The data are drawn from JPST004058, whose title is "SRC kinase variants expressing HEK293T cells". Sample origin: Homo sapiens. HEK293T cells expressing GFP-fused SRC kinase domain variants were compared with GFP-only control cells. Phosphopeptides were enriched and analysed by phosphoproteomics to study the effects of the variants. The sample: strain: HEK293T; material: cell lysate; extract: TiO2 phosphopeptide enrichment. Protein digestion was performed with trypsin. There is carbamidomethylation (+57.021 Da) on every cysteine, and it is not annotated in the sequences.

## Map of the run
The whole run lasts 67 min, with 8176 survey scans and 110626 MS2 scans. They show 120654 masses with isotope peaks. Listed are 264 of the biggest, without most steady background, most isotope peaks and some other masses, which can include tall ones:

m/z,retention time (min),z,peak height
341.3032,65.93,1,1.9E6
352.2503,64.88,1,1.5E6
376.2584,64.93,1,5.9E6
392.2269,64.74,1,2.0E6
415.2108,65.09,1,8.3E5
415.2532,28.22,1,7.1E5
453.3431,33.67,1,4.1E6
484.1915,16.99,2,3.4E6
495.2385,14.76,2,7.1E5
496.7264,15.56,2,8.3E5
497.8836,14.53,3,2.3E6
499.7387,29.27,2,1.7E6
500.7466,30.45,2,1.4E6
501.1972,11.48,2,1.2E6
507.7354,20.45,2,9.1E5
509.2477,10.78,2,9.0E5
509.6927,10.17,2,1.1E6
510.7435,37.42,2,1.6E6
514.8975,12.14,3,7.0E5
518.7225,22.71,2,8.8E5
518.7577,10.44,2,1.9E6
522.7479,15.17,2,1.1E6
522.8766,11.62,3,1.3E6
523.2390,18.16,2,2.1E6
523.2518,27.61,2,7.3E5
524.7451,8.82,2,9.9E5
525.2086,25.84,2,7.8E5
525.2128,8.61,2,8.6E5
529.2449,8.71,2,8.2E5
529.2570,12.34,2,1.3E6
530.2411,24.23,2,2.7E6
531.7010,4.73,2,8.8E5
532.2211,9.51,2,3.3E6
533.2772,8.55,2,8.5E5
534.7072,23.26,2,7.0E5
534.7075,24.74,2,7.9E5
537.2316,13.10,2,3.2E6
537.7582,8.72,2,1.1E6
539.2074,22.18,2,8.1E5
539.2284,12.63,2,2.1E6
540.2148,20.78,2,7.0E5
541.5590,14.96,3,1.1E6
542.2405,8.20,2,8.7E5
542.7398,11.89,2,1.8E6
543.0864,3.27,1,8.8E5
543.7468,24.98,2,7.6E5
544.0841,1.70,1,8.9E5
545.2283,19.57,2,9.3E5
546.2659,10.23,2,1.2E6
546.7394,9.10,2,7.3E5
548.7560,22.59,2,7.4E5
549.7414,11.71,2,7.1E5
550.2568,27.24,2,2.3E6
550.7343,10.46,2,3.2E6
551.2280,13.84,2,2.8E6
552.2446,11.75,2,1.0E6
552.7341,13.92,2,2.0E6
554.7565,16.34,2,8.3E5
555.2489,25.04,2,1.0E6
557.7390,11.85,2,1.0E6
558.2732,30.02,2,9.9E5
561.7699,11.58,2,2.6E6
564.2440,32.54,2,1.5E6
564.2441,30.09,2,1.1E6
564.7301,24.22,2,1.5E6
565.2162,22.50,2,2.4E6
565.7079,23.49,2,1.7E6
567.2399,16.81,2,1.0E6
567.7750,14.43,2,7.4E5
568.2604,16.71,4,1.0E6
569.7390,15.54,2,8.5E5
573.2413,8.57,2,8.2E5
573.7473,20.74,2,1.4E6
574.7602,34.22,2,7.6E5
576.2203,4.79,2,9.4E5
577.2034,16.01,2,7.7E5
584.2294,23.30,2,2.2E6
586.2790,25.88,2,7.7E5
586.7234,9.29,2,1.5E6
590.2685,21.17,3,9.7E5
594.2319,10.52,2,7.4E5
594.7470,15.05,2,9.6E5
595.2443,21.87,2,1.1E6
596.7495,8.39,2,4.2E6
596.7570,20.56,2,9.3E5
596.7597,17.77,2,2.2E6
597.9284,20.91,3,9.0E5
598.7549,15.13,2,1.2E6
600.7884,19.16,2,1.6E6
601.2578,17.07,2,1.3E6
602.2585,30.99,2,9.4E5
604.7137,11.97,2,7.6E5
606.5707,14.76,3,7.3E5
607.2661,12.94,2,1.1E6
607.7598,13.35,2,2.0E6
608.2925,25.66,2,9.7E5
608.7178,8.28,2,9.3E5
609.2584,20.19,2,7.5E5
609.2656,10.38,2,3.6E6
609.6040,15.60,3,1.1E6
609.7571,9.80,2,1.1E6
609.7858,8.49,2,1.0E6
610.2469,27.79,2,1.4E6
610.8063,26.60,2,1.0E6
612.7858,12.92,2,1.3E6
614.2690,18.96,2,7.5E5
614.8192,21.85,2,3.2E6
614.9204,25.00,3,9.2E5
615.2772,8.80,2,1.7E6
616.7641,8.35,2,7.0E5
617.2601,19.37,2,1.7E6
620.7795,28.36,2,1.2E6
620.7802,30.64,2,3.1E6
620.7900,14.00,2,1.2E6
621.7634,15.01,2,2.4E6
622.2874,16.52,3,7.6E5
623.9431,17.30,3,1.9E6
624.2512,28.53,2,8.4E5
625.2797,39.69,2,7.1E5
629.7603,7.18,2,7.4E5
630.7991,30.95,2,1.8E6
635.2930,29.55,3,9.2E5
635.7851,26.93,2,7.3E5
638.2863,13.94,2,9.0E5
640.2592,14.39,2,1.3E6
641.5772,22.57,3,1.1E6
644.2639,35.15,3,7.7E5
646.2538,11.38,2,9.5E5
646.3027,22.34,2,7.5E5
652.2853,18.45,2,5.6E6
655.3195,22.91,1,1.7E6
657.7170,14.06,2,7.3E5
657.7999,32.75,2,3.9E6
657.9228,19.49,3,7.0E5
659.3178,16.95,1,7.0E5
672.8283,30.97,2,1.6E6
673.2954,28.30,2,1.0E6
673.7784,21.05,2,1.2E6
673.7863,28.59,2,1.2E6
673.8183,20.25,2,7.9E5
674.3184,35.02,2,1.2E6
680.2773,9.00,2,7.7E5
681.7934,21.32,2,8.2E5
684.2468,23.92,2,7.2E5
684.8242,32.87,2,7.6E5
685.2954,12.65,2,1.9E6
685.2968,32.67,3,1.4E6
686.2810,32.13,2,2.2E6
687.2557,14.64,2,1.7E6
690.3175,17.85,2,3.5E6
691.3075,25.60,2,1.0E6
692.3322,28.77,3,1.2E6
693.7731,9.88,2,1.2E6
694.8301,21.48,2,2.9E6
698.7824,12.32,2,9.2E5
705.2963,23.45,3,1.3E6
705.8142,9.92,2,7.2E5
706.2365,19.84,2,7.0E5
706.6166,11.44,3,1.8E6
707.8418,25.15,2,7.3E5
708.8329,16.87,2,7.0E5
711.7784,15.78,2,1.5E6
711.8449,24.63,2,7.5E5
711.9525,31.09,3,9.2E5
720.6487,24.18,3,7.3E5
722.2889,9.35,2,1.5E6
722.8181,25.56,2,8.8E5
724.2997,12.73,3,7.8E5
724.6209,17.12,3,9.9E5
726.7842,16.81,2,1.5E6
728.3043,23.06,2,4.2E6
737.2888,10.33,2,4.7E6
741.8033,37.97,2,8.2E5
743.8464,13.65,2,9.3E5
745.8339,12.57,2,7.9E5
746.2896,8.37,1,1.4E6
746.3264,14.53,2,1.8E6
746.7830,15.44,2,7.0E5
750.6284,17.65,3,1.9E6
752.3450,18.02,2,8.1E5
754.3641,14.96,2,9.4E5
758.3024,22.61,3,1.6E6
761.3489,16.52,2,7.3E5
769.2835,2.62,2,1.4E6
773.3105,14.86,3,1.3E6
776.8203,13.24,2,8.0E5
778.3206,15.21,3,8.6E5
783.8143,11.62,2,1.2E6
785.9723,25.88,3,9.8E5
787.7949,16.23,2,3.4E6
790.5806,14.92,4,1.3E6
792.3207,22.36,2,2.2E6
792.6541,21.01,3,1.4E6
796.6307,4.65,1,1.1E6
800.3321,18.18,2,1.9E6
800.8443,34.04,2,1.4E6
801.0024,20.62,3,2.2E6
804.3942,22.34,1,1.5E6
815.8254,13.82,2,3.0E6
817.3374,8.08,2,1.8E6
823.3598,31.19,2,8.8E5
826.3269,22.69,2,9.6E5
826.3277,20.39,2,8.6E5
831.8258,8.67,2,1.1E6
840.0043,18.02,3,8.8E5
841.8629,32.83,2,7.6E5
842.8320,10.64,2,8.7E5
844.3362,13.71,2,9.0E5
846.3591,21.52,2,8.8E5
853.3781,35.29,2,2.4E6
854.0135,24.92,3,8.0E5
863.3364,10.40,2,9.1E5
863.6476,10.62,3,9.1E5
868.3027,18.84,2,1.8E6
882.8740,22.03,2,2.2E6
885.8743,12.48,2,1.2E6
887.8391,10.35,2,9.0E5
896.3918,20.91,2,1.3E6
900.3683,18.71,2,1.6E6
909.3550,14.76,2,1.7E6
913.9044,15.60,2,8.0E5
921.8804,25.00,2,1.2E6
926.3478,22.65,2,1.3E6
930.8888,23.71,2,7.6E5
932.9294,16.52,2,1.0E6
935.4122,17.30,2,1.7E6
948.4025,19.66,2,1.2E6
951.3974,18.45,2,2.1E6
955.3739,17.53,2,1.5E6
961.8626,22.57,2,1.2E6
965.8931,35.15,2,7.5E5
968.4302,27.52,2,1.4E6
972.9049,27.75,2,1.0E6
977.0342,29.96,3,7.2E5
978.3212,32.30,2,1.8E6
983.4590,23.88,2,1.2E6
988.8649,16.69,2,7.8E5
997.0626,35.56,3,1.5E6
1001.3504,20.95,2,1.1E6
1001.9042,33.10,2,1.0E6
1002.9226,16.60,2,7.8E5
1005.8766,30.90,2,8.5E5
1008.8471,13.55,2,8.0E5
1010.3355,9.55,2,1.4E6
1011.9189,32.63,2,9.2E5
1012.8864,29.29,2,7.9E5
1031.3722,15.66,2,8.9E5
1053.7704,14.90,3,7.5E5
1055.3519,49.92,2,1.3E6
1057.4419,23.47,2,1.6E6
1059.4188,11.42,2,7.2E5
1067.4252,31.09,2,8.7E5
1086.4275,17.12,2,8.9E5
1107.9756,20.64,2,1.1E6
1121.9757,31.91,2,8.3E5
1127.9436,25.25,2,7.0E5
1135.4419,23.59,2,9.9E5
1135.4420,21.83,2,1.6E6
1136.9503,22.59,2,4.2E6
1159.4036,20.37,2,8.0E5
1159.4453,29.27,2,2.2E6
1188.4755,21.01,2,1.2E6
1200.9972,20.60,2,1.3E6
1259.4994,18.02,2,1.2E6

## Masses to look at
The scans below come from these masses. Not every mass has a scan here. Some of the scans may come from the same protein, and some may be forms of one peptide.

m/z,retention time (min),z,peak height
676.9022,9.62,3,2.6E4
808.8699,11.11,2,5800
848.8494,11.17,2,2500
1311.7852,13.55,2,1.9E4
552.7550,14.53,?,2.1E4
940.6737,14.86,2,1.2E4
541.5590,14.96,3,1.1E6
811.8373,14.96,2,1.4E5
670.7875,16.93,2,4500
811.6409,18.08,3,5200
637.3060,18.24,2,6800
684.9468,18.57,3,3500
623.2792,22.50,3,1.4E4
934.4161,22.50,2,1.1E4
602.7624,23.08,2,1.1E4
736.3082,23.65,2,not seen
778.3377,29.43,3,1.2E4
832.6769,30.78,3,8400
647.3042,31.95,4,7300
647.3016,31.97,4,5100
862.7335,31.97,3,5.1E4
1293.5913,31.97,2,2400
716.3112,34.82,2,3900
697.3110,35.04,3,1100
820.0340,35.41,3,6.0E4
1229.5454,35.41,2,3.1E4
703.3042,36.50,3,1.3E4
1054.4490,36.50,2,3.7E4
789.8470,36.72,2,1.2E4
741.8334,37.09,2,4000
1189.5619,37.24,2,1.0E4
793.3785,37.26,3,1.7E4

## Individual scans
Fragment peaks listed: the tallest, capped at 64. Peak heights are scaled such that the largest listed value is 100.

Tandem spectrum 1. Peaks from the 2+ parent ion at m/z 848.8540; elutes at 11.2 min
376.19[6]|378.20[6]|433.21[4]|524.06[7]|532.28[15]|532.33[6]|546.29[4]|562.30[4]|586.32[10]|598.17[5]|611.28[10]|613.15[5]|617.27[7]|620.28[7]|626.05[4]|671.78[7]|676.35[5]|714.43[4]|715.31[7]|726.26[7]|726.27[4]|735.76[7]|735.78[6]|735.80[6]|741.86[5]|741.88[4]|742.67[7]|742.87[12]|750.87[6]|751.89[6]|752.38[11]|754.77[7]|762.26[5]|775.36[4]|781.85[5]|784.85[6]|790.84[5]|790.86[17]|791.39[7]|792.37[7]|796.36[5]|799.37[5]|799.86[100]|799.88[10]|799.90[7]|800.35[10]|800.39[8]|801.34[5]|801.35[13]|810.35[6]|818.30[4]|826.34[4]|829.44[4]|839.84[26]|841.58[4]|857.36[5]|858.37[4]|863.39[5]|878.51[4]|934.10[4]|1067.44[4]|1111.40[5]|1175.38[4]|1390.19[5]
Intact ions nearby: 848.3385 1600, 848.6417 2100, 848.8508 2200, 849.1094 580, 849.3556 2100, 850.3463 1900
Sequence: KVQTESS(ph)TGS(ph)VGSNR (tentative, 40%) or KVQTES(ph)STGS(ph)VGSNR (doubtful, 35%) or KVQTESS(ph)T(ph)GSVGSNR (doubtful, 5%) or something else (doubtful, 20%)
Too few site-determining ions to place the modification firmly.
Source protein: Protein pelota homolog (PELO, Q9BRX2), if the peptide is right
Fragment annotation for the leading candidate: 376.19 [y3], 433.21 [y4], 532.28 [y5], 586.32 [b5], 726.27 [y13-H2O(2+)], 799.86 [parent-H3PO4(2+)], 839.84 [parent-H2O(2+)], 857.36 [y8], 1067.44 [b10-H3PO4], 1111.40 [y10]

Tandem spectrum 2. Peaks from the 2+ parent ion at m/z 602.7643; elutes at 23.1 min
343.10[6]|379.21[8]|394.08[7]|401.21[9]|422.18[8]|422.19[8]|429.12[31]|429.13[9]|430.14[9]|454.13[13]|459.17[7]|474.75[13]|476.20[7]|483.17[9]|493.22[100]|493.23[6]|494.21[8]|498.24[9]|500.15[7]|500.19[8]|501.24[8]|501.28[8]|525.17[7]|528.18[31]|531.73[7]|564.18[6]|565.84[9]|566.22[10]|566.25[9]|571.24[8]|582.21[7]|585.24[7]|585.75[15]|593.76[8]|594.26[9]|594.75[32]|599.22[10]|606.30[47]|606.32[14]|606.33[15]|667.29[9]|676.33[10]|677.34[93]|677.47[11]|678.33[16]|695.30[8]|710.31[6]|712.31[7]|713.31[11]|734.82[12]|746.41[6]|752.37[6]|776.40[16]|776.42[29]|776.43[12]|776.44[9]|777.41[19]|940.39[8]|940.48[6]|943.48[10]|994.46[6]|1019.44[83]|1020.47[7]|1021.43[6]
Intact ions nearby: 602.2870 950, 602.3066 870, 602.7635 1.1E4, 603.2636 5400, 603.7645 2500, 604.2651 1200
Sequence: GQY(ph)VALACSR (confident, 99%)
Source protein: Nucleolar protein 9 (NOP9, Q86U38)
Fragment annotation: 422.19 [y3], 429.12 [b3], 493.22 [y4], 500.19 [a4], 528.18 [b4], 593.76 [parent-H2O(2+)], 594.26 [parent-NH3(2+)], 599.22 [b5], 606.30 [y5], 677.34 [y6], 712.31 [b6], 776.40 [y7], 1019.44 [y8]

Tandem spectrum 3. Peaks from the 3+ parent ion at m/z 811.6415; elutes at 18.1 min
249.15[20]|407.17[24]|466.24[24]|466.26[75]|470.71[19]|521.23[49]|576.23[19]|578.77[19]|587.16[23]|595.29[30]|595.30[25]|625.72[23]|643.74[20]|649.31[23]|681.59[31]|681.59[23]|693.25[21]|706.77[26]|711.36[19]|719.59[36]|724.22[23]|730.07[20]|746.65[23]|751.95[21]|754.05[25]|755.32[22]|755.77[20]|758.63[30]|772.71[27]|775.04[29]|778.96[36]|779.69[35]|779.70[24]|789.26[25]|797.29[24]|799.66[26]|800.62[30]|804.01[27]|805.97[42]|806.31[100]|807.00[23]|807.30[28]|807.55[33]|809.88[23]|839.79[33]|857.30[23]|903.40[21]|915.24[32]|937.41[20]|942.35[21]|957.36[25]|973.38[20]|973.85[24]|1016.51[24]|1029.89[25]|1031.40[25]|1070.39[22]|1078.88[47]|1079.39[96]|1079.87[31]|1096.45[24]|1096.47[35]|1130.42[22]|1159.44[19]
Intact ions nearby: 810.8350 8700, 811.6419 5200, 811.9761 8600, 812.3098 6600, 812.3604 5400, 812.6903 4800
Sequence: YIDEY(ph)RNDY(ph)TQGCEPGHR (tentative, 50%) or YIDEYRNDY(ph)T(ph)QGCEPGHR (doubtful, 30%) or YIDEY(ph)RNDYT(ph)QGCEPGHR (doubtful, 5%)
Too few site-determining ions to place the modification firmly.
Source protein: Dual specificity protein kinase CLK1 (CLK1, P49759)
Fragment annotation for the leading candidate: 466.26 [y4], 470.71 [y8(2+)], 521.23 [b4], 595.29 [y5], 719.59 [y16(3+)], 755.32 [y6], 805.97 [parent-NH3(3+)], 839.79 [b12(2+)], 1078.88 [y16(2+)], 1079.39 [y16(2+) isotope]

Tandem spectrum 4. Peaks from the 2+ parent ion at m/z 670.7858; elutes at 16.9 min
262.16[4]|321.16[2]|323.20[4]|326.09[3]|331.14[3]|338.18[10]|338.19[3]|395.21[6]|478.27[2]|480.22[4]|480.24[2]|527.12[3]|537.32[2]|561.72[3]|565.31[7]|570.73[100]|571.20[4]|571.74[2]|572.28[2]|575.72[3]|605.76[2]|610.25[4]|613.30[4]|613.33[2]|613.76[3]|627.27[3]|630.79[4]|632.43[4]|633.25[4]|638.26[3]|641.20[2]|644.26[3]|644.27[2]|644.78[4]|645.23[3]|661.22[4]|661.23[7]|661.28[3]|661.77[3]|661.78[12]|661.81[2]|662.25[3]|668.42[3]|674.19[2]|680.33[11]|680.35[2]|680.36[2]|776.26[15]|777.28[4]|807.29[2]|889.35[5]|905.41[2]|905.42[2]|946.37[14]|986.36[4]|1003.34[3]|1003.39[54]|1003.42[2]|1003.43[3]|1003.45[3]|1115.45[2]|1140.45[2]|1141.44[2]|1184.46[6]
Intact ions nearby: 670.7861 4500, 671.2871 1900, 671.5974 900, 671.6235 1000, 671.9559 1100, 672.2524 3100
Sequence: SLHGGIDQY(ph)DR (confident, 99%)
Source protein: Probable ATP-dependent RNA helicase DDX46 (DDX46, Q7L014)
Fragment annotation: 338.18 [b3], 395.21 [b4], 537.32 [a6], 561.72 [y9-H2O(2+)], 565.31 [b6], 570.73 [y9(2+)], 627.27 [y10(2+)], 661.23 [y4], 661.78 [parent-H2O(2+)], 680.33 [b7], 776.26 [y5], 889.35 [y6], 946.37 [y7], 986.36 [y8-NH3], 1003.39 [y8], 1140.45 [y9]

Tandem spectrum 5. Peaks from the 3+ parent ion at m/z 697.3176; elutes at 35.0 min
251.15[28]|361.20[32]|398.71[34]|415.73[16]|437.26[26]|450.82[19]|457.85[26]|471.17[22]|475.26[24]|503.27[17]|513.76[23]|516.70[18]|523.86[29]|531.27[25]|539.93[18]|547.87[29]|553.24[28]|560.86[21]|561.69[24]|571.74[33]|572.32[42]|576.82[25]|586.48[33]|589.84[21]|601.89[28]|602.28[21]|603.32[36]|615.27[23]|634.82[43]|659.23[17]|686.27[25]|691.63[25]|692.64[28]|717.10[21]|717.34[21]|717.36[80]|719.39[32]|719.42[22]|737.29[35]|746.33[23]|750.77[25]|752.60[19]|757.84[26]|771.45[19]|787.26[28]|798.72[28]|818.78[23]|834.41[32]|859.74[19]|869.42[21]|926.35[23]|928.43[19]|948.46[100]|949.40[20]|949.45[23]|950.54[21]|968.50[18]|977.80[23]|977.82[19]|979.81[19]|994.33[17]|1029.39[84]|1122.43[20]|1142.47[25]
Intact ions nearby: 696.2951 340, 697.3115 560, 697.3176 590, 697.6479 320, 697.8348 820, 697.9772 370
Sequence: RY(ph)EEELEINDFPQTAR (fairly confident, 90%)
Source protein: Probable ATP-dependent RNA helicase DDX46 (DDX46, Q7L014)
Fragment annotation: 475.26 [y4], 531.27 [y9(2+)], 571.74 [b8(2+)], 572.32 [y5], 686.27 [b10(2+)], 691.63 [parent-NH3(3+)], 719.39 [y6], 787.26 [b5], 834.41 [y7], 948.46 [y8], 949.40 [b15-H2O(2+)], 1029.39 [b7], 1142.47 [b8]

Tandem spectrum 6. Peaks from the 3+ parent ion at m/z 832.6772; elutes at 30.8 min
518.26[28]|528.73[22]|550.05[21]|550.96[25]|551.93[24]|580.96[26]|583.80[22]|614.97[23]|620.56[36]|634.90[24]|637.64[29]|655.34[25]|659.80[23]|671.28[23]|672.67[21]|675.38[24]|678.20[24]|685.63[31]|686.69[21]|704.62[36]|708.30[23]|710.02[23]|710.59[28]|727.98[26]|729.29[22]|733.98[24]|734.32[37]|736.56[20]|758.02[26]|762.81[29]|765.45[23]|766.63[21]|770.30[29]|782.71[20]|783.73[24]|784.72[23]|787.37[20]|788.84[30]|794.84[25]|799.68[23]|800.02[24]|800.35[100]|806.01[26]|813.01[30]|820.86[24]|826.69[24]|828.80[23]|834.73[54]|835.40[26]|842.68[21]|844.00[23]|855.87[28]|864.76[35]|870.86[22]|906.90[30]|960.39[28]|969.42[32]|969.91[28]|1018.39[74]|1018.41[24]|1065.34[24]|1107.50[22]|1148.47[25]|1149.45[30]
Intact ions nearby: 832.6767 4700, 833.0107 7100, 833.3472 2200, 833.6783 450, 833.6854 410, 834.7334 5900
Sequence: VVDFGS(ph)ATY(ph)DDEHHSTLVSTR (tentative, 60%) or VVDFGSATY(ph)DDEHHS(ph)TLVSTR (doubtful, 10%) or VVDFGSAT(ph)Y(ph)DDEHHSTLVSTR (doubtful, 5%) or something else (doubtful, 25%)
Too few site-determining ions to place the modification firmly.
Source protein: Dual specificity protein kinase CLK1 (CLK1, P49759) (or a close relative), if the peptide is right
Fragment annotation for the leading candidate: 518.26 [b5], 583.80 [y10(2+)], 766.63 [y19(3+)], 800.02 [parent-H3PO4(3+)], 870.86 [y14(2+)], 969.42 [y17-H3PO4(2+)], 1018.39 [y17(2+)], 1018.41 [b18-H3PO4(2+)], 1149.45 [y19(2+)]

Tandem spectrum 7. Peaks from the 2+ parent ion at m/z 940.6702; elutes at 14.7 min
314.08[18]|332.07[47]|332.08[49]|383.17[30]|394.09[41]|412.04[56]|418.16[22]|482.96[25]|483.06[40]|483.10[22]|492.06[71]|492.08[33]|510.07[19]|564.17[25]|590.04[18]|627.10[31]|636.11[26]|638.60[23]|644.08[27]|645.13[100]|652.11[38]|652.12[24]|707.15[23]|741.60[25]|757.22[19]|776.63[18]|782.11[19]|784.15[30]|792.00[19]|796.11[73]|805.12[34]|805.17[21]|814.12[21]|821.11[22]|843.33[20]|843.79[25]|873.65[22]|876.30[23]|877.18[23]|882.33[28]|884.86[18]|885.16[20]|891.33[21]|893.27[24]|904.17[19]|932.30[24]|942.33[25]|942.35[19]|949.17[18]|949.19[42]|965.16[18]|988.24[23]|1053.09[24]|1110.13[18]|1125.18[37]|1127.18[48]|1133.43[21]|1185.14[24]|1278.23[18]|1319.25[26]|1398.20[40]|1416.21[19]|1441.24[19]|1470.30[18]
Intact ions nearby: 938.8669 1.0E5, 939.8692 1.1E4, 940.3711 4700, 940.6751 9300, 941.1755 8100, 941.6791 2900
Sequence: none found

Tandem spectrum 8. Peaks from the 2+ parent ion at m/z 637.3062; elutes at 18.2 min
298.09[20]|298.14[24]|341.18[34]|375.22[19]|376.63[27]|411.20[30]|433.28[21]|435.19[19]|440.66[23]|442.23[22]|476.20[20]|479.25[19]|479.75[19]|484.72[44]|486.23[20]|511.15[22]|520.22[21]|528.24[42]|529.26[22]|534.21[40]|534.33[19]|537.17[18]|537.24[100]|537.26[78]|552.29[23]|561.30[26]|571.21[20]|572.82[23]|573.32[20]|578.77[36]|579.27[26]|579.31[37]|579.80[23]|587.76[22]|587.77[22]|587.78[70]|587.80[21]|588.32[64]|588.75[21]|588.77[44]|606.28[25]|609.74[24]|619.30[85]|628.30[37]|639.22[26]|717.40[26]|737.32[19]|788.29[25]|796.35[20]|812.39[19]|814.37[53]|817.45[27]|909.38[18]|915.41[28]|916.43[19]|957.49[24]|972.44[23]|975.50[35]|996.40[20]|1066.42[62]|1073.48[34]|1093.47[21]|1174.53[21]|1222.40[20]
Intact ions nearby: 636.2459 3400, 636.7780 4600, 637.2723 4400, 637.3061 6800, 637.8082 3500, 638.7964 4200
Sequence: VTTGTSNT(ph)TAIK (tentative, 45%) or VTTGTSNTT(ph)AIK (doubtful, 30%) or VTTGTS(ph)NTTAIK (doubtful, 20%)
Too few site-determining ions to place the modification firmly.
Source protein: Retinoblastoma-binding protein 5 (RBBP5, Q15291)
Fragment annotation for the leading candidate: 341.18 [b4-H2O], 442.23 [b5-H2O], 528.24 [y10-H2O(2+)], 529.26 [b6-H2O], 537.24 [y10(2+)], 578.77 [y11-H2O(2+)], 579.27 [y11-NH3(2+)], 587.77 [y11(2+)], 588.32 [parent-H3PO4(2+)], 628.30 [parent-H2O(2+)], 796.35 [y7-H2O], 814.37 [y7], 915.41 [y8], 916.43 [b10-H3PO4], 972.44 [y9], 975.50 [y10-H3PO4], 996.40 [b10-H2O], 1073.48 [y10], 1174.53 [y11]

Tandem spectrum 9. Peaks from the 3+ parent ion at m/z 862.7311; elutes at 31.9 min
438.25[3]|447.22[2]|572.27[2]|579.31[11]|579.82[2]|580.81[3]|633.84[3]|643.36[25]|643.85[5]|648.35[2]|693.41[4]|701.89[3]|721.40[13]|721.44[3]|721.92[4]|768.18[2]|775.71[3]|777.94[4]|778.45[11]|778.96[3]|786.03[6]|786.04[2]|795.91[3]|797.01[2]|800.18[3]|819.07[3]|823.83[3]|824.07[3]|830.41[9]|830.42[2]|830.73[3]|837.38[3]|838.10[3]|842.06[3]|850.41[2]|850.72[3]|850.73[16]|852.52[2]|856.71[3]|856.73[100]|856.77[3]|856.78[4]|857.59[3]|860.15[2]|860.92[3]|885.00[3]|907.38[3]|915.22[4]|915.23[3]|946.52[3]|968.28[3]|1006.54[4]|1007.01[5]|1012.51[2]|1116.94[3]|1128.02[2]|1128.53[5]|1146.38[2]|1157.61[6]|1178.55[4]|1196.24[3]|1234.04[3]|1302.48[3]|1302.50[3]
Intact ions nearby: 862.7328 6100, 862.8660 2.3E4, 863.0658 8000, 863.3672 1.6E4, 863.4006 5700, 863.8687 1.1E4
Sequence: ETTY(ph)Y(ph)DVLGVKPNATQEELKK (fairly confident, 85%) or something else (doubtful, 15%)
Source protein: DnaJ homolog subfamily A member 1 (DNAJA1, P31689)
Fragment annotation: 438.25 [y7(2+)], 579.31 [y10(2+)], 643.36 [y11(2+)], 721.40 [y13(2+)], 777.94 [y14(2+)], 786.03 [y19(3+)], 800.18 [b5-H2O], 856.73 [parent-H2O(3+)], 885.00 [y16(2+)], 915.22 [b6-H2O], 946.52 [y8], 1128.02 [y18(2+)], 1128.53 [y18(2+) isotope], 1157.61 [y10], 1178.55 [y19(2+)]

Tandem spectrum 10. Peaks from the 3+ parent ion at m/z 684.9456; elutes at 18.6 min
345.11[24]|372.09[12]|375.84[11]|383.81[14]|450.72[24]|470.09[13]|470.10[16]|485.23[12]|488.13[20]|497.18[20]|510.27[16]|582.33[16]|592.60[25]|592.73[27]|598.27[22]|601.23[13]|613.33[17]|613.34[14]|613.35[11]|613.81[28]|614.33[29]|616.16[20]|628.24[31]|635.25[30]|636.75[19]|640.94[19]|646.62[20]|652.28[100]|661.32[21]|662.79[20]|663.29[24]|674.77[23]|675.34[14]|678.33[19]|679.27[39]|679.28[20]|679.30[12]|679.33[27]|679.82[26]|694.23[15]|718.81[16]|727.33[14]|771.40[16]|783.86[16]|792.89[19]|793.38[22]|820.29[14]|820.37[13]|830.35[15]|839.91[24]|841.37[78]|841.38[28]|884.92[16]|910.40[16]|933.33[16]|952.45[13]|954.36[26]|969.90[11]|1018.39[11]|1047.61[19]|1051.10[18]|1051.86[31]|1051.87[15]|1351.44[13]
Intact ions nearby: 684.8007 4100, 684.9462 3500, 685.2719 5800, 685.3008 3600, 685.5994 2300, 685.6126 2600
Sequence: Y(ph)QDIEKES(ph)ESASELHK (confident, 98%)
Source protein: Chromodomain-helicase-DNA-binding protein 1-like (CHD1L, Q86WJ1)
Fragment annotation: 372.09 [b2], 450.72 [y8(2+)], 470.10 [b3-NH3], 485.23 [y9-H3PO4(2+)], 592.73 [b9-H3PO4(2+)], 613.33 [y5], 613.81 [y11-H3PO4(2+)], 652.28 [parent-H3PO4(3+)], 662.79 [y11(2+)], 663.29 [y11(2+) isotope], 678.33 [y12-H3PO4(2+)], 679.27 [parent-NH3(3+)], 718.81 [y12-NH3(2+)], 771.40 [y7], 783.86 [y13(2+)], 820.29 [b13-NH3(2+)], 841.37 [y14(2+)], 1351.44 [b10-H2O]

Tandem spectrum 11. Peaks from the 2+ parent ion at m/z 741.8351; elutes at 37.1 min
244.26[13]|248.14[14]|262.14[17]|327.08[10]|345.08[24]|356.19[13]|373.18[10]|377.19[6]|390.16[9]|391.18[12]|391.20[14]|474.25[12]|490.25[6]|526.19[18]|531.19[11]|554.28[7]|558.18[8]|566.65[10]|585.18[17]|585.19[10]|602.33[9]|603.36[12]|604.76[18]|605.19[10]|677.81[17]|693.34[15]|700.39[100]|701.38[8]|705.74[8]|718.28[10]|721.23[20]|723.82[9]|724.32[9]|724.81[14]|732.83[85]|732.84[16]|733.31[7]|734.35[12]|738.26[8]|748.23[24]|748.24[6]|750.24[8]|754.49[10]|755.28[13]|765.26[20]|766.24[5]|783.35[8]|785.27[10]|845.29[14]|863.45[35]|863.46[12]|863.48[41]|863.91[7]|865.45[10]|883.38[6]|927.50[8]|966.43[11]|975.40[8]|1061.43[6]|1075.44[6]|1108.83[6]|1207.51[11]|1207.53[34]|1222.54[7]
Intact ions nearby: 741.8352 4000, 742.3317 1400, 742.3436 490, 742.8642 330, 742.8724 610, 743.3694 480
Sequence: QFTY(ph)YPLVEDK (leaning, 70%) or QFT(ph)YYPLVEDK (doubtful, 25%)
Too few site-determining ions to place the modification firmly.
Source protein: Nuclear factor NF-kappa-B p100 subunit (NFKB2, Q00653)
Fragment annotation for the leading candidate: 248.14 [a2], 262.14 [y2], 345.08 [int. TY(ph)], 373.18 [y3-H2O], 377.19 [b3], 391.18 [y3], 490.25 [y4], 677.81 [y10(2+)], 700.39 [y6], 732.83 [parent-H2O(2+)], 733.31 [parent-NH3(2+)], 765.26 [b5-H2O], 863.45 [y7], 975.40 [b7-H2O], 1207.53 [y9]

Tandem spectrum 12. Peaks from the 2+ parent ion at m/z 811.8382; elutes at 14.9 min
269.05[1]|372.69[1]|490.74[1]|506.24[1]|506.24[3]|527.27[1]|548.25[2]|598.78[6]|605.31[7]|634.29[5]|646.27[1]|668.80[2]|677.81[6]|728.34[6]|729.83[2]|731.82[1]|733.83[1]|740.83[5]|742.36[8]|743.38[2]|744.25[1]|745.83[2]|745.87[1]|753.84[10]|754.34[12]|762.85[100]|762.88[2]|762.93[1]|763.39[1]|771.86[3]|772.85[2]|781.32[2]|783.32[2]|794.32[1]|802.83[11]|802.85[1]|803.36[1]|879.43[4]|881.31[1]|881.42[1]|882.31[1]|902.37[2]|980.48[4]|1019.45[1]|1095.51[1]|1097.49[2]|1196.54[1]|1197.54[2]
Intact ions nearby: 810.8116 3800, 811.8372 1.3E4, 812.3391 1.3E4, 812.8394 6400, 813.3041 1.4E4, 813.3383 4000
Sequence: S(ph)TSATDTHHVEMAR (fairly confident, 95%)
Source protein: Branched-chain alpha-ketoacid dehydrogenase kinase (BCKDK, O14874)
Fragment annotation: 490.74 [y8(2+)], 506.24 [y4], 548.25 [y9(2+)], 598.78 [y10(2+)], 605.31 [y5], 634.29 [y11(2+)], 646.27 [b7-H3PO4], 668.80 [y12-H2O(2+)], 677.81 [y12(2+)], 728.34 [y13(2+)], 742.36 [y6], 744.25 [b7], 762.85 [parent-H3PO4(2+)], 783.32 [b8-H3PO4], 802.83 [parent-H2O(2+)], 879.43 [y7], 881.31 [b8], 980.48 [y8], 1019.45 [b10-H3PO4], 1095.51 [y9], 1196.54 [y10]

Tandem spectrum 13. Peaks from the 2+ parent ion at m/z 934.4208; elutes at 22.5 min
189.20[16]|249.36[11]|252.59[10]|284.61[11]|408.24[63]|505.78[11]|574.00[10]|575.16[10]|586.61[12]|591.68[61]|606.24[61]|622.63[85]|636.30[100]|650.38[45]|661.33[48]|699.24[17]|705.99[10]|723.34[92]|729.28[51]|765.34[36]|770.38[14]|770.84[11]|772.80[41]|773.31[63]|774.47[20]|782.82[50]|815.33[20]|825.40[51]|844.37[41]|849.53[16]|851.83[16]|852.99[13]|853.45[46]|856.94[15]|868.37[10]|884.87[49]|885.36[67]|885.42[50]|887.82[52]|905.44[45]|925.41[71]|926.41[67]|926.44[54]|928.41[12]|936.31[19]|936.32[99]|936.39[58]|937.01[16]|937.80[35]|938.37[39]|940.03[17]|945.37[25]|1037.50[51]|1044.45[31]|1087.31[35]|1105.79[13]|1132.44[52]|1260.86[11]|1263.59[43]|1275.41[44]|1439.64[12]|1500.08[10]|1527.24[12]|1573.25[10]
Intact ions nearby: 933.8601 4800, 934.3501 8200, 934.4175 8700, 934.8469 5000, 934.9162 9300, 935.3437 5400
Sequence: HGAGAEISTVNPEQY(ph)SK (fairly confident, 85%) or something else (doubtful, 15%)
Source protein: Phosphatidylinositol 5-phosphate 4-kinase type-2 alpha (PIP4K2A, P48426) (or a close relative)
Fragment annotation: 636.30 [b7], 723.34 [b8], 885.42 [parent-H3PO4(2+)], 905.44 [b10-H2O], 925.41 [parent-H2O(2+)], 945.37 [y7], 1037.50 [b11], 1263.59 [b13]

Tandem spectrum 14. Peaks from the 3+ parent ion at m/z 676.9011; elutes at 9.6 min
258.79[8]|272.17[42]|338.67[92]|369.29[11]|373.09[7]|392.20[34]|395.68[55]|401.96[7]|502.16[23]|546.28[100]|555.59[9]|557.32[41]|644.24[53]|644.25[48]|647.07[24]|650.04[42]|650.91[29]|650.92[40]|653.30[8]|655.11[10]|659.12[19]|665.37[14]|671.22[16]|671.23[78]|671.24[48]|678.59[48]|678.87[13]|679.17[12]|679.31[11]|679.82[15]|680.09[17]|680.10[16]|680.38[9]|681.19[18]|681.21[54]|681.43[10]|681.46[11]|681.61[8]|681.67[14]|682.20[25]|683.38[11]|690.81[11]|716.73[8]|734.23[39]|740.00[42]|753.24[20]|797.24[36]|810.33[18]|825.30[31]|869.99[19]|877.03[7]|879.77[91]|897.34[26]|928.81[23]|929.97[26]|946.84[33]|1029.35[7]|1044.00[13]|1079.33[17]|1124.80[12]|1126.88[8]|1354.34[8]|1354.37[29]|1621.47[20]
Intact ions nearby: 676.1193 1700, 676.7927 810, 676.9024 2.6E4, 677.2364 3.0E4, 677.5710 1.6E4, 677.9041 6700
Sequence: HY(ph)NGEAY(ph)EDDEHHPR (fairly confident, 90%)
Source protein: DnaJ homolog subfamily A member 1 (DNAJA1, P31689)
Fragment annotation: 272.17 [y2], 392.20 [y3-NH3], 395.68 [y6(2+)], 546.28 [y4], 644.24 [parent-H3PO4(3+)], 671.22 [parent-NH3(3+)], 681.19 [b5], 734.23 [b6-H2O]

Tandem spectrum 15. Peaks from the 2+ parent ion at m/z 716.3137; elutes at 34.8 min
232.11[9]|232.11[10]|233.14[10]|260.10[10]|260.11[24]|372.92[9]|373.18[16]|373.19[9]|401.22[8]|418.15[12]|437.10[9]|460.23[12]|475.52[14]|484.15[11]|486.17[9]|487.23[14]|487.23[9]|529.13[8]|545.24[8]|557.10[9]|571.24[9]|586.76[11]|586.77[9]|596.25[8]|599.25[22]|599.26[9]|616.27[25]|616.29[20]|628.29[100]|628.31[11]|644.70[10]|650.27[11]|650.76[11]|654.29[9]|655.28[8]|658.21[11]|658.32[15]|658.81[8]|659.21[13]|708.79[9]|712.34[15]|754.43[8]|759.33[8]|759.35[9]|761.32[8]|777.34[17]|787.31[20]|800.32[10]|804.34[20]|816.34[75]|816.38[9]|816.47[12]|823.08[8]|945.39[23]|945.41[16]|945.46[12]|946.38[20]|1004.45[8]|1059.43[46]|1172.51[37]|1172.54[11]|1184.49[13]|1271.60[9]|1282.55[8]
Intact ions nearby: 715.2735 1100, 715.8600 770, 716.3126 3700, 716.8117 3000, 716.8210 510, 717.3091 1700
Sequence: CVLNEGMPIY(ph)R (confident, 99%)
Source protein: DnaJ homolog subfamily A member 1 (DNAJA1, P31689)
Fragment annotation: 232.11 [a2], 373.19 [b3], 418.15 [y2], 487.23 [b4], 586.76 [y9(2+)], 599.25 [b5-NH3], 616.27 [b5], 628.29 [y4], 655.28 [b6-H2O], 759.33 [y5], 787.31 [b7-NH3], 804.34 [b7], 816.34 [y6], 945.39 [y7], 1059.43 [y8], 1172.51 [y9], 1271.60 [y10]

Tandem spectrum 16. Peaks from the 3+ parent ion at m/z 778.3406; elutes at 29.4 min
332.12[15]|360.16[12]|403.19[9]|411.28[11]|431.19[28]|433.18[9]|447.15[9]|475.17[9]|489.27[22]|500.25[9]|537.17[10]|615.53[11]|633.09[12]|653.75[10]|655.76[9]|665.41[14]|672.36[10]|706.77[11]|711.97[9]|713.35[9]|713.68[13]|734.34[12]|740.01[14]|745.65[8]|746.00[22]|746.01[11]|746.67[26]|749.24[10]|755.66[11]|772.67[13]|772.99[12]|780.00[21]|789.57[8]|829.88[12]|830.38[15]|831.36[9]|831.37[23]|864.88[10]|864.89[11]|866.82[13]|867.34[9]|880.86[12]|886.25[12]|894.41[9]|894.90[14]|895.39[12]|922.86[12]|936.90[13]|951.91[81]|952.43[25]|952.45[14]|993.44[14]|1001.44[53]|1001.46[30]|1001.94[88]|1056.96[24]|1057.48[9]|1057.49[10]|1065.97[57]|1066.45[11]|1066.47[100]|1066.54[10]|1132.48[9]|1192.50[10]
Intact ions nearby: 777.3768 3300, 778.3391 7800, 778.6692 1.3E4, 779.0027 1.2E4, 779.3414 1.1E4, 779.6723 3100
Sequence: AMEVDERPTEQY(ph)SDIGGLDK (leaning, 70%) or AMEVDERPTEQYS(ph)DIGGLDK (doubtful, 15%)
Too few site-determining ions to place the modification firmly.
Source protein: 26S proteasome regulatory subunit 6A (PSMC3, P17980)
Fragment annotation for the leading candidate: 332.12 [b3], 360.16 [int. MEV], 431.19 [b4], 489.27 [y5], 500.25 [int. VDER], 772.67 [parent-NH3(3+)], 829.88 [y14(2+)], 830.38 [y14(2+) isotope], 831.37 [b7], 894.41 [y15(2+)], 894.90 [y15(2+) isotope], 922.86 [b15(2+)], 951.91 [y16(2+)], 1001.44 [y17(2+)], 1001.94 [y17(2+) isotope], 1056.96 [y18-H2O(2+)], 1065.97 [y18(2+)], 1066.47 [y18(2+) isotope]

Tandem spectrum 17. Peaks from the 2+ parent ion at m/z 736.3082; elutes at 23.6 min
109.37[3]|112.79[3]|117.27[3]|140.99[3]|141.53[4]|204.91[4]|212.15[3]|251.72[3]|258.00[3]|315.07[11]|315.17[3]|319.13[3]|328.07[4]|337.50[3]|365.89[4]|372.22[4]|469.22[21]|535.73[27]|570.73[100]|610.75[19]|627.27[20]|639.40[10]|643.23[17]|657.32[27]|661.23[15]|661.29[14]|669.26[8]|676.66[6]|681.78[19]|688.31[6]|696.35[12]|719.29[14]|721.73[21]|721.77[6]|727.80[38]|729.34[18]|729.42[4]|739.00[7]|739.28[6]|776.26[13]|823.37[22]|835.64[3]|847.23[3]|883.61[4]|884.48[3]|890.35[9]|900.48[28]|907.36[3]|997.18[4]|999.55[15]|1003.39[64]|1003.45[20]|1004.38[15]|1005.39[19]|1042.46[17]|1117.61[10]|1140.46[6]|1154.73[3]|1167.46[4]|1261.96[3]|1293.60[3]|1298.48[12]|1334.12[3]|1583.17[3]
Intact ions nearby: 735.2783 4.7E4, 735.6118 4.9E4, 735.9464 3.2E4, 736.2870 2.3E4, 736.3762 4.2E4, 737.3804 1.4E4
Against scan 4, this peptide measures about 131.04 Da heavier. Recurring here: scan 4's y4, y5, y8, y9, y9(2+) and y10(2+). Moved by the same mass: scan 4's b3 to 469.22 (b4 here), b6 to 696.35 (b7 here).
Sequence: MSLHGGIDQY(ph)DR (tentative, 55%) or something else (tentative, 45%)
Source protein: Probable ATP-dependent RNA helicase DDX46 (DDX46, Q7L014), if the peptide is right
Fragment annotation: 469.22 [b4], 570.73 [y9(2+)], 627.27 [y10(2+)], 643.23 [y4-H2O], 661.23 [y4], 696.35 [b7], 727.80 [parent-NH3(2+)], 776.26 [y5], 1003.39 [y8], 1140.46 [y9]

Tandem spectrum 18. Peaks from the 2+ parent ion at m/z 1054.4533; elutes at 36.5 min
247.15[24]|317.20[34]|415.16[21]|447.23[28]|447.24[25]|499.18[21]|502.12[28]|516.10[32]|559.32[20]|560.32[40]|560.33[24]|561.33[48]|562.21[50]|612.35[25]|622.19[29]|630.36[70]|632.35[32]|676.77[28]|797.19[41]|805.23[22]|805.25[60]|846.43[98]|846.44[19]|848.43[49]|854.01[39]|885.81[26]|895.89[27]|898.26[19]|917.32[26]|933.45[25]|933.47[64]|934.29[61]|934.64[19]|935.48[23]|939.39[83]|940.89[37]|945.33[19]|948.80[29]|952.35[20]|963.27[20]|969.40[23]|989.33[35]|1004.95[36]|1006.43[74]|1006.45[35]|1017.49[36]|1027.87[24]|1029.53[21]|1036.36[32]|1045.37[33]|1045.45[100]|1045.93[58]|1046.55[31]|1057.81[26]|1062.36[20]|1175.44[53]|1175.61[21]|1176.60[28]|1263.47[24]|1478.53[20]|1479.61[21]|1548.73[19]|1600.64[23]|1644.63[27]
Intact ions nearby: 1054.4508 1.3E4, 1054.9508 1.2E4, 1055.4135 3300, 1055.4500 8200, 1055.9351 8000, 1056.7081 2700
Sequence: MVSDEY(ph)EQLSSEALEAAR (confident, 99%)
Source protein: Large ribosomal subunit protein uL16 (RPL10, P27635) (or a close relative)
Fragment annotation: 317.20 [y3], 415.16 [b4-H2O], 502.12 [int. EY(ph)E], 559.32 [y5], 562.21 [b5], 612.35 [y6-H2O], 630.36 [y6], 805.25 [b6], 846.43 [y8], 895.89 [y15(2+)], 933.47 [y9], 934.29 [b7], 939.39 [y16(2+)], 1029.53 [y10-NH3], 1045.45 [parent-H2O(2+)], 1045.93 [parent-NH3(2+)], 1046.55 [y10], 1062.36 [b8], 1175.44 [b9], 1478.53 [b12], 1644.63 [b14-H2O]

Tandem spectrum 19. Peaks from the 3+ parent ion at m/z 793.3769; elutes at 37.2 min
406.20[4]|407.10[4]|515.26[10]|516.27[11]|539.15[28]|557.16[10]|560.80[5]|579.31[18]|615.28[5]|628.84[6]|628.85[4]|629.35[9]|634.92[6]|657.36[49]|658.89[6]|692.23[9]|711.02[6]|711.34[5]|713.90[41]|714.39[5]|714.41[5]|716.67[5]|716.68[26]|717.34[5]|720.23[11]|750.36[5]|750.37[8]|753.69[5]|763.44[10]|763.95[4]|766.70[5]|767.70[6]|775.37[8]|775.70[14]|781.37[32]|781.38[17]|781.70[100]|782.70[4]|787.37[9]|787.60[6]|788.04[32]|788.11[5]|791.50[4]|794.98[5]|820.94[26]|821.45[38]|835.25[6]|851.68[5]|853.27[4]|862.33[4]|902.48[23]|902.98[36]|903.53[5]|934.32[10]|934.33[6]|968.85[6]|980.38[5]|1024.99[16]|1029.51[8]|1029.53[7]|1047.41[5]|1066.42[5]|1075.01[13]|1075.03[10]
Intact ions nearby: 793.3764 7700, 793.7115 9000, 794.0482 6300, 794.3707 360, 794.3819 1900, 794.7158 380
Sequence: ETTY(ph)YDVLGVKPNATQEELK (fairly confident, 85%) or something else (doubtful, 15%)
Source protein: DnaJ homolog subfamily A member 1 (DNAJA1, P31689)
Fragment annotation: 515.26 [y9(2+)], 557.16 [b4-H2O], 579.31 [y10(2+)], 628.85 [y11(2+)], 657.36 [y12(2+)], 713.90 [y13(2+)], 716.68 [y18(3+)], 720.23 [b5-H2O], 750.37 [y19(3+)], 763.44 [y14(2+)], 787.37 [parent-H2O(3+)], 820.94 [y15(2+)], 821.45 [y15(2+) isotope], 835.25 [b6-H2O], 853.27 [b6], 902.48 [y16(2+)], 902.98 [y16(2+) isotope], 934.32 [b7-H2O], 1029.53 [y9], 1047.41 [b8-H2O]

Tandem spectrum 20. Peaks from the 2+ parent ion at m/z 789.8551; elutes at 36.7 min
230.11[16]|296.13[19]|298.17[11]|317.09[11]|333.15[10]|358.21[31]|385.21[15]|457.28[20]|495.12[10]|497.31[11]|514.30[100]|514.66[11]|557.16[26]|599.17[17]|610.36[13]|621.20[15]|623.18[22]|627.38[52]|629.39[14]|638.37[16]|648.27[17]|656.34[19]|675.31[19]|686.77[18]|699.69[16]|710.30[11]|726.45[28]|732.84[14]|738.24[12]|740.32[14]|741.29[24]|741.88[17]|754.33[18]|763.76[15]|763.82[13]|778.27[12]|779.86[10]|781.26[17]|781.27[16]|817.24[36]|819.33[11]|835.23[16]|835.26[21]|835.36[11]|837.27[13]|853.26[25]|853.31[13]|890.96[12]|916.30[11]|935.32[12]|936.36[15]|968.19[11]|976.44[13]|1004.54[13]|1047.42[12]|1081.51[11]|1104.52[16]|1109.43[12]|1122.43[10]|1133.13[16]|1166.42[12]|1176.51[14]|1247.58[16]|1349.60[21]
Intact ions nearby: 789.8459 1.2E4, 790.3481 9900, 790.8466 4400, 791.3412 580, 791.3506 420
Sequence: ETTY(ph)YDVLGVKPN (confident, 98%)
Source protein: DnaJ homolog subfamily A member 1 (DNAJA1, P31689)
Fragment annotation: 230.11 [y2], 358.21 [y3], 385.21 [int. DVLG], 457.28 [y4], 514.30 [y5], 557.16 [b4-H2O], 610.36 [y6-NH3], 621.20 [int. Y(ph)YDV], 623.18 [int. TY(ph)YD], 627.38 [y6], 675.31 [b11(2+)], 726.45 [y7], 738.24 [b5], 835.26 [b6-H2O], 853.26 [b6], 1004.54 [y9], 1047.42 [b8-H2O], 1122.43 [b9], 1247.58 [y10], 1349.60 [b11]

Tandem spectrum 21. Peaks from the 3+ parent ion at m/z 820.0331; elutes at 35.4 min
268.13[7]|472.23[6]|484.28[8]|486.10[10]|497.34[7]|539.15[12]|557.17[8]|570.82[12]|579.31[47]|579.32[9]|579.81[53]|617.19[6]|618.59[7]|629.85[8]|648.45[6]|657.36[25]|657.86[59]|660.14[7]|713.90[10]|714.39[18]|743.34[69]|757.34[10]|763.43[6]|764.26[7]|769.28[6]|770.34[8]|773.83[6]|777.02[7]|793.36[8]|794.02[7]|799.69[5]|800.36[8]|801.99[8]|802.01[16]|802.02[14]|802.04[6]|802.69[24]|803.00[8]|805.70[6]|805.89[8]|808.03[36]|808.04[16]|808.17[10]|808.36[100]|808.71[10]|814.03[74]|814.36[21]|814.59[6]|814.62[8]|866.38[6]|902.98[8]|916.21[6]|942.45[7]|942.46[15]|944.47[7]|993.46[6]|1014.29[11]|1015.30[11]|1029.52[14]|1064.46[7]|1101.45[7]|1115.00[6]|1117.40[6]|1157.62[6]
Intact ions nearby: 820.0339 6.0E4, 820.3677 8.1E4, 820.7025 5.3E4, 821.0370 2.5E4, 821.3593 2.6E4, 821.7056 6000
Relative to scan 19, the neutral mass is about 79.97 Da heavier. Recurring here: scan 19's y9, y10(2+), y12(2+), y13(2+) and y14(2+). Shifted by that mass, divided by the ion's charge: that scan's y16(2+) to 942.46, y18(3+) to 743.34, y19(3+) to 777.02.
Sequence: ETTY(ph)Y(ph)DVLGVKPNATQEELK (fairly confident, 85%) or something else (doubtful, 15%)
Source protein: DnaJ homolog subfamily A member 1 (DNAJA1, P31689)
Fragment annotation: 557.17 [b4-H2O], 579.31 [y10(2+)], 579.81 [y10(2+) isotope], 657.36 [y12(2+)], 713.90 [y13(2+)], 743.34 [y18(3+)], 763.43 [y14(2+)], 777.02 [y19(3+)], 814.03 [parent-H2O(3+)], 814.36 [parent-NH3(3+)], 942.46 [y16(2+)], 1014.29 [b7-H2O], 1015.30 [b7-H2O isotope], 1029.52 [y9], 1157.62 [y10]

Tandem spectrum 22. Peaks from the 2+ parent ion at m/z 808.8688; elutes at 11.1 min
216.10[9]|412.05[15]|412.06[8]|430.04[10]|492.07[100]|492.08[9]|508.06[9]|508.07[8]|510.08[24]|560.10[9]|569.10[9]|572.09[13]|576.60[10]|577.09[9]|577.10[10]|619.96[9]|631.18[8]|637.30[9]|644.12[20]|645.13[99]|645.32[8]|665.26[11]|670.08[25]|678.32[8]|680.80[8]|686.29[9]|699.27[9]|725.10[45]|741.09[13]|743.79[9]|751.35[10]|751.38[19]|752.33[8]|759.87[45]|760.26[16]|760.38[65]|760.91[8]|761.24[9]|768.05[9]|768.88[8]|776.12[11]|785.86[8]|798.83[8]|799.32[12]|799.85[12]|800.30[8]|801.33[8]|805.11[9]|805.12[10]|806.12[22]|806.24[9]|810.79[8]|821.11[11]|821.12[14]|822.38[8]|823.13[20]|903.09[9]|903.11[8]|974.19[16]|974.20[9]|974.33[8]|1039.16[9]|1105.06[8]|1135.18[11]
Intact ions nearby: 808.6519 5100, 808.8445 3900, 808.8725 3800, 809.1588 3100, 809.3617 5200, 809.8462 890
Sequence: KVQTES(ph)STGSVGSNR (doubtful, 15%) or KVQTESSTGS(ph)VGSNR (doubtful, 10%) or KVQTESSTGSVGS(ph)NR (doubtful, 10%) or KVQTESS(ph)TGSVGSNR (doubtful, 10%) or something else (tentative, 55%)
Too few site-determining ions to place the modification firmly.
Source protein: Protein pelota homolog (PELO, Q9BRX2), if the peptide is right
Fragment annotation for the leading candidate: 686.29 [y13-H2O(2+)], 759.87 [parent-H3PO4(2+)], 760.38 [parent-H3PO4(2+) isotope], 799.85 [parent-H2O(2+)]

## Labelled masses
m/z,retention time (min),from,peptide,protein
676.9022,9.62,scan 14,HY(ph)NGEAY(ph)EDDEHHPR,DNAJA1
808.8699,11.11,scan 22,KVQTES(ph)STGSVGSNR (only a guess),"PELO, if the peptide is right"
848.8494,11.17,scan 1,KVQTESS(ph)TGS(ph)VGSNR (only a guess),"PELO, if the peptide is right"
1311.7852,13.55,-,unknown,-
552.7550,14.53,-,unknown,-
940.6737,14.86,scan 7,unknown,-
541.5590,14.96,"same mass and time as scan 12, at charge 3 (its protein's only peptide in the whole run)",S(ph)TSATDTHHVEMAR,BCKDK (rests on one peptide)
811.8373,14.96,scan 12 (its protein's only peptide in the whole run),S(ph)TSATDTHHVEMAR,BCKDK (rests on one peptide)
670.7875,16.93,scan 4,SLHGGIDQY(ph)DR,DDX46
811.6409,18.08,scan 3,YIDEY(ph)RNDY(ph)TQGCEPGHR (site uncertain),CLK1
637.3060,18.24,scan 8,VTTGTSNT(ph)TAIK (site uncertain),RBBP5
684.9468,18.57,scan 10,Y(ph)QDIEKES(ph)ESASELHK,CHD1L
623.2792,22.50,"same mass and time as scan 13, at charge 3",HGAGAEISTVNPEQY(ph)SK,PIP4K2A (or a close relative)
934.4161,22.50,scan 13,HGAGAEISTVNPEQY(ph)SK,PIP4K2A (or a close relative)
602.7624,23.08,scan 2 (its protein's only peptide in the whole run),GQY(ph)VALACSR,NOP9 (rests on one peptide)
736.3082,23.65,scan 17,MSLHGGIDQY(ph)DR (uncertain),"DDX46, if the peptide is right"
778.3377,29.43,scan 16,AMEVDERPTEQY(ph)SDIGGLDK (site uncertain),PSMC3
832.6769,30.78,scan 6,VVDFGS(ph)ATY(ph)DDEHHSTLVSTR (uncertain),"CLK1 (or a close relative), if the peptide is right"
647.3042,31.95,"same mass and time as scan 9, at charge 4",ETTY(ph)Y(ph)DVLGVKPNATQEELKK,DNAJA1
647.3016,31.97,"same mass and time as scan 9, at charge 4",ETTY(ph)Y(ph)DVLGVKPNATQEELKK,DNAJA1
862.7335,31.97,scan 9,ETTY(ph)Y(ph)DVLGVKPNATQEELKK,DNAJA1
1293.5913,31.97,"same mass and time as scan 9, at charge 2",ETTY(ph)Y(ph)DVLGVKPNATQEELKK,DNAJA1
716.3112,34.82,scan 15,CVLNEGMPIY(ph)R,DNAJA1
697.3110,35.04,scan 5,RY(ph)EEELEINDFPQTAR,DDX46
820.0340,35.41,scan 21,ETTY(ph)Y(ph)DVLGVKPNATQEELK,DNAJA1
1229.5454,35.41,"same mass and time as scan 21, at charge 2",ETTY(ph)Y(ph)DVLGVKPNATQEELK,DNAJA1
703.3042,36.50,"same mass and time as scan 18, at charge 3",MVSDEY(ph)EQLSSEALEAAR,RPL10 (or a close relative)
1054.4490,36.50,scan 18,MVSDEY(ph)EQLSSEALEAAR,RPL10 (or a close relative)
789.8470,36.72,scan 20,ETTY(ph)YDVLGVKPN,DNAJA1
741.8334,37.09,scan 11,QFTY(ph)YPLVEDK (site uncertain),NFKB2
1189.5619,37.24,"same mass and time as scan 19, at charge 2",ETTY(ph)YDVLGVKPNATQEELK,DNAJA1
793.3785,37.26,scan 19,ETTY(ph)YDVLGVKPNATQEELK,DNAJA1

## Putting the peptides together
- Scans 4 and 5: 2 peptides of Probable ATP-dependent RNA helicase DDX46 (DDX46, Q7L014). These scans cover residues 648-658 and 931-946 of its 1031 residues. Scan 17 may belong here too.
- Scans 9, 14, 15, 19, 20 and 21: 5 peptides of DnaJ homolog subfamily A member 1 (DNAJA1, P31689). These scans cover residues 4-24, 302-312 and 375-389 of its 397 residues.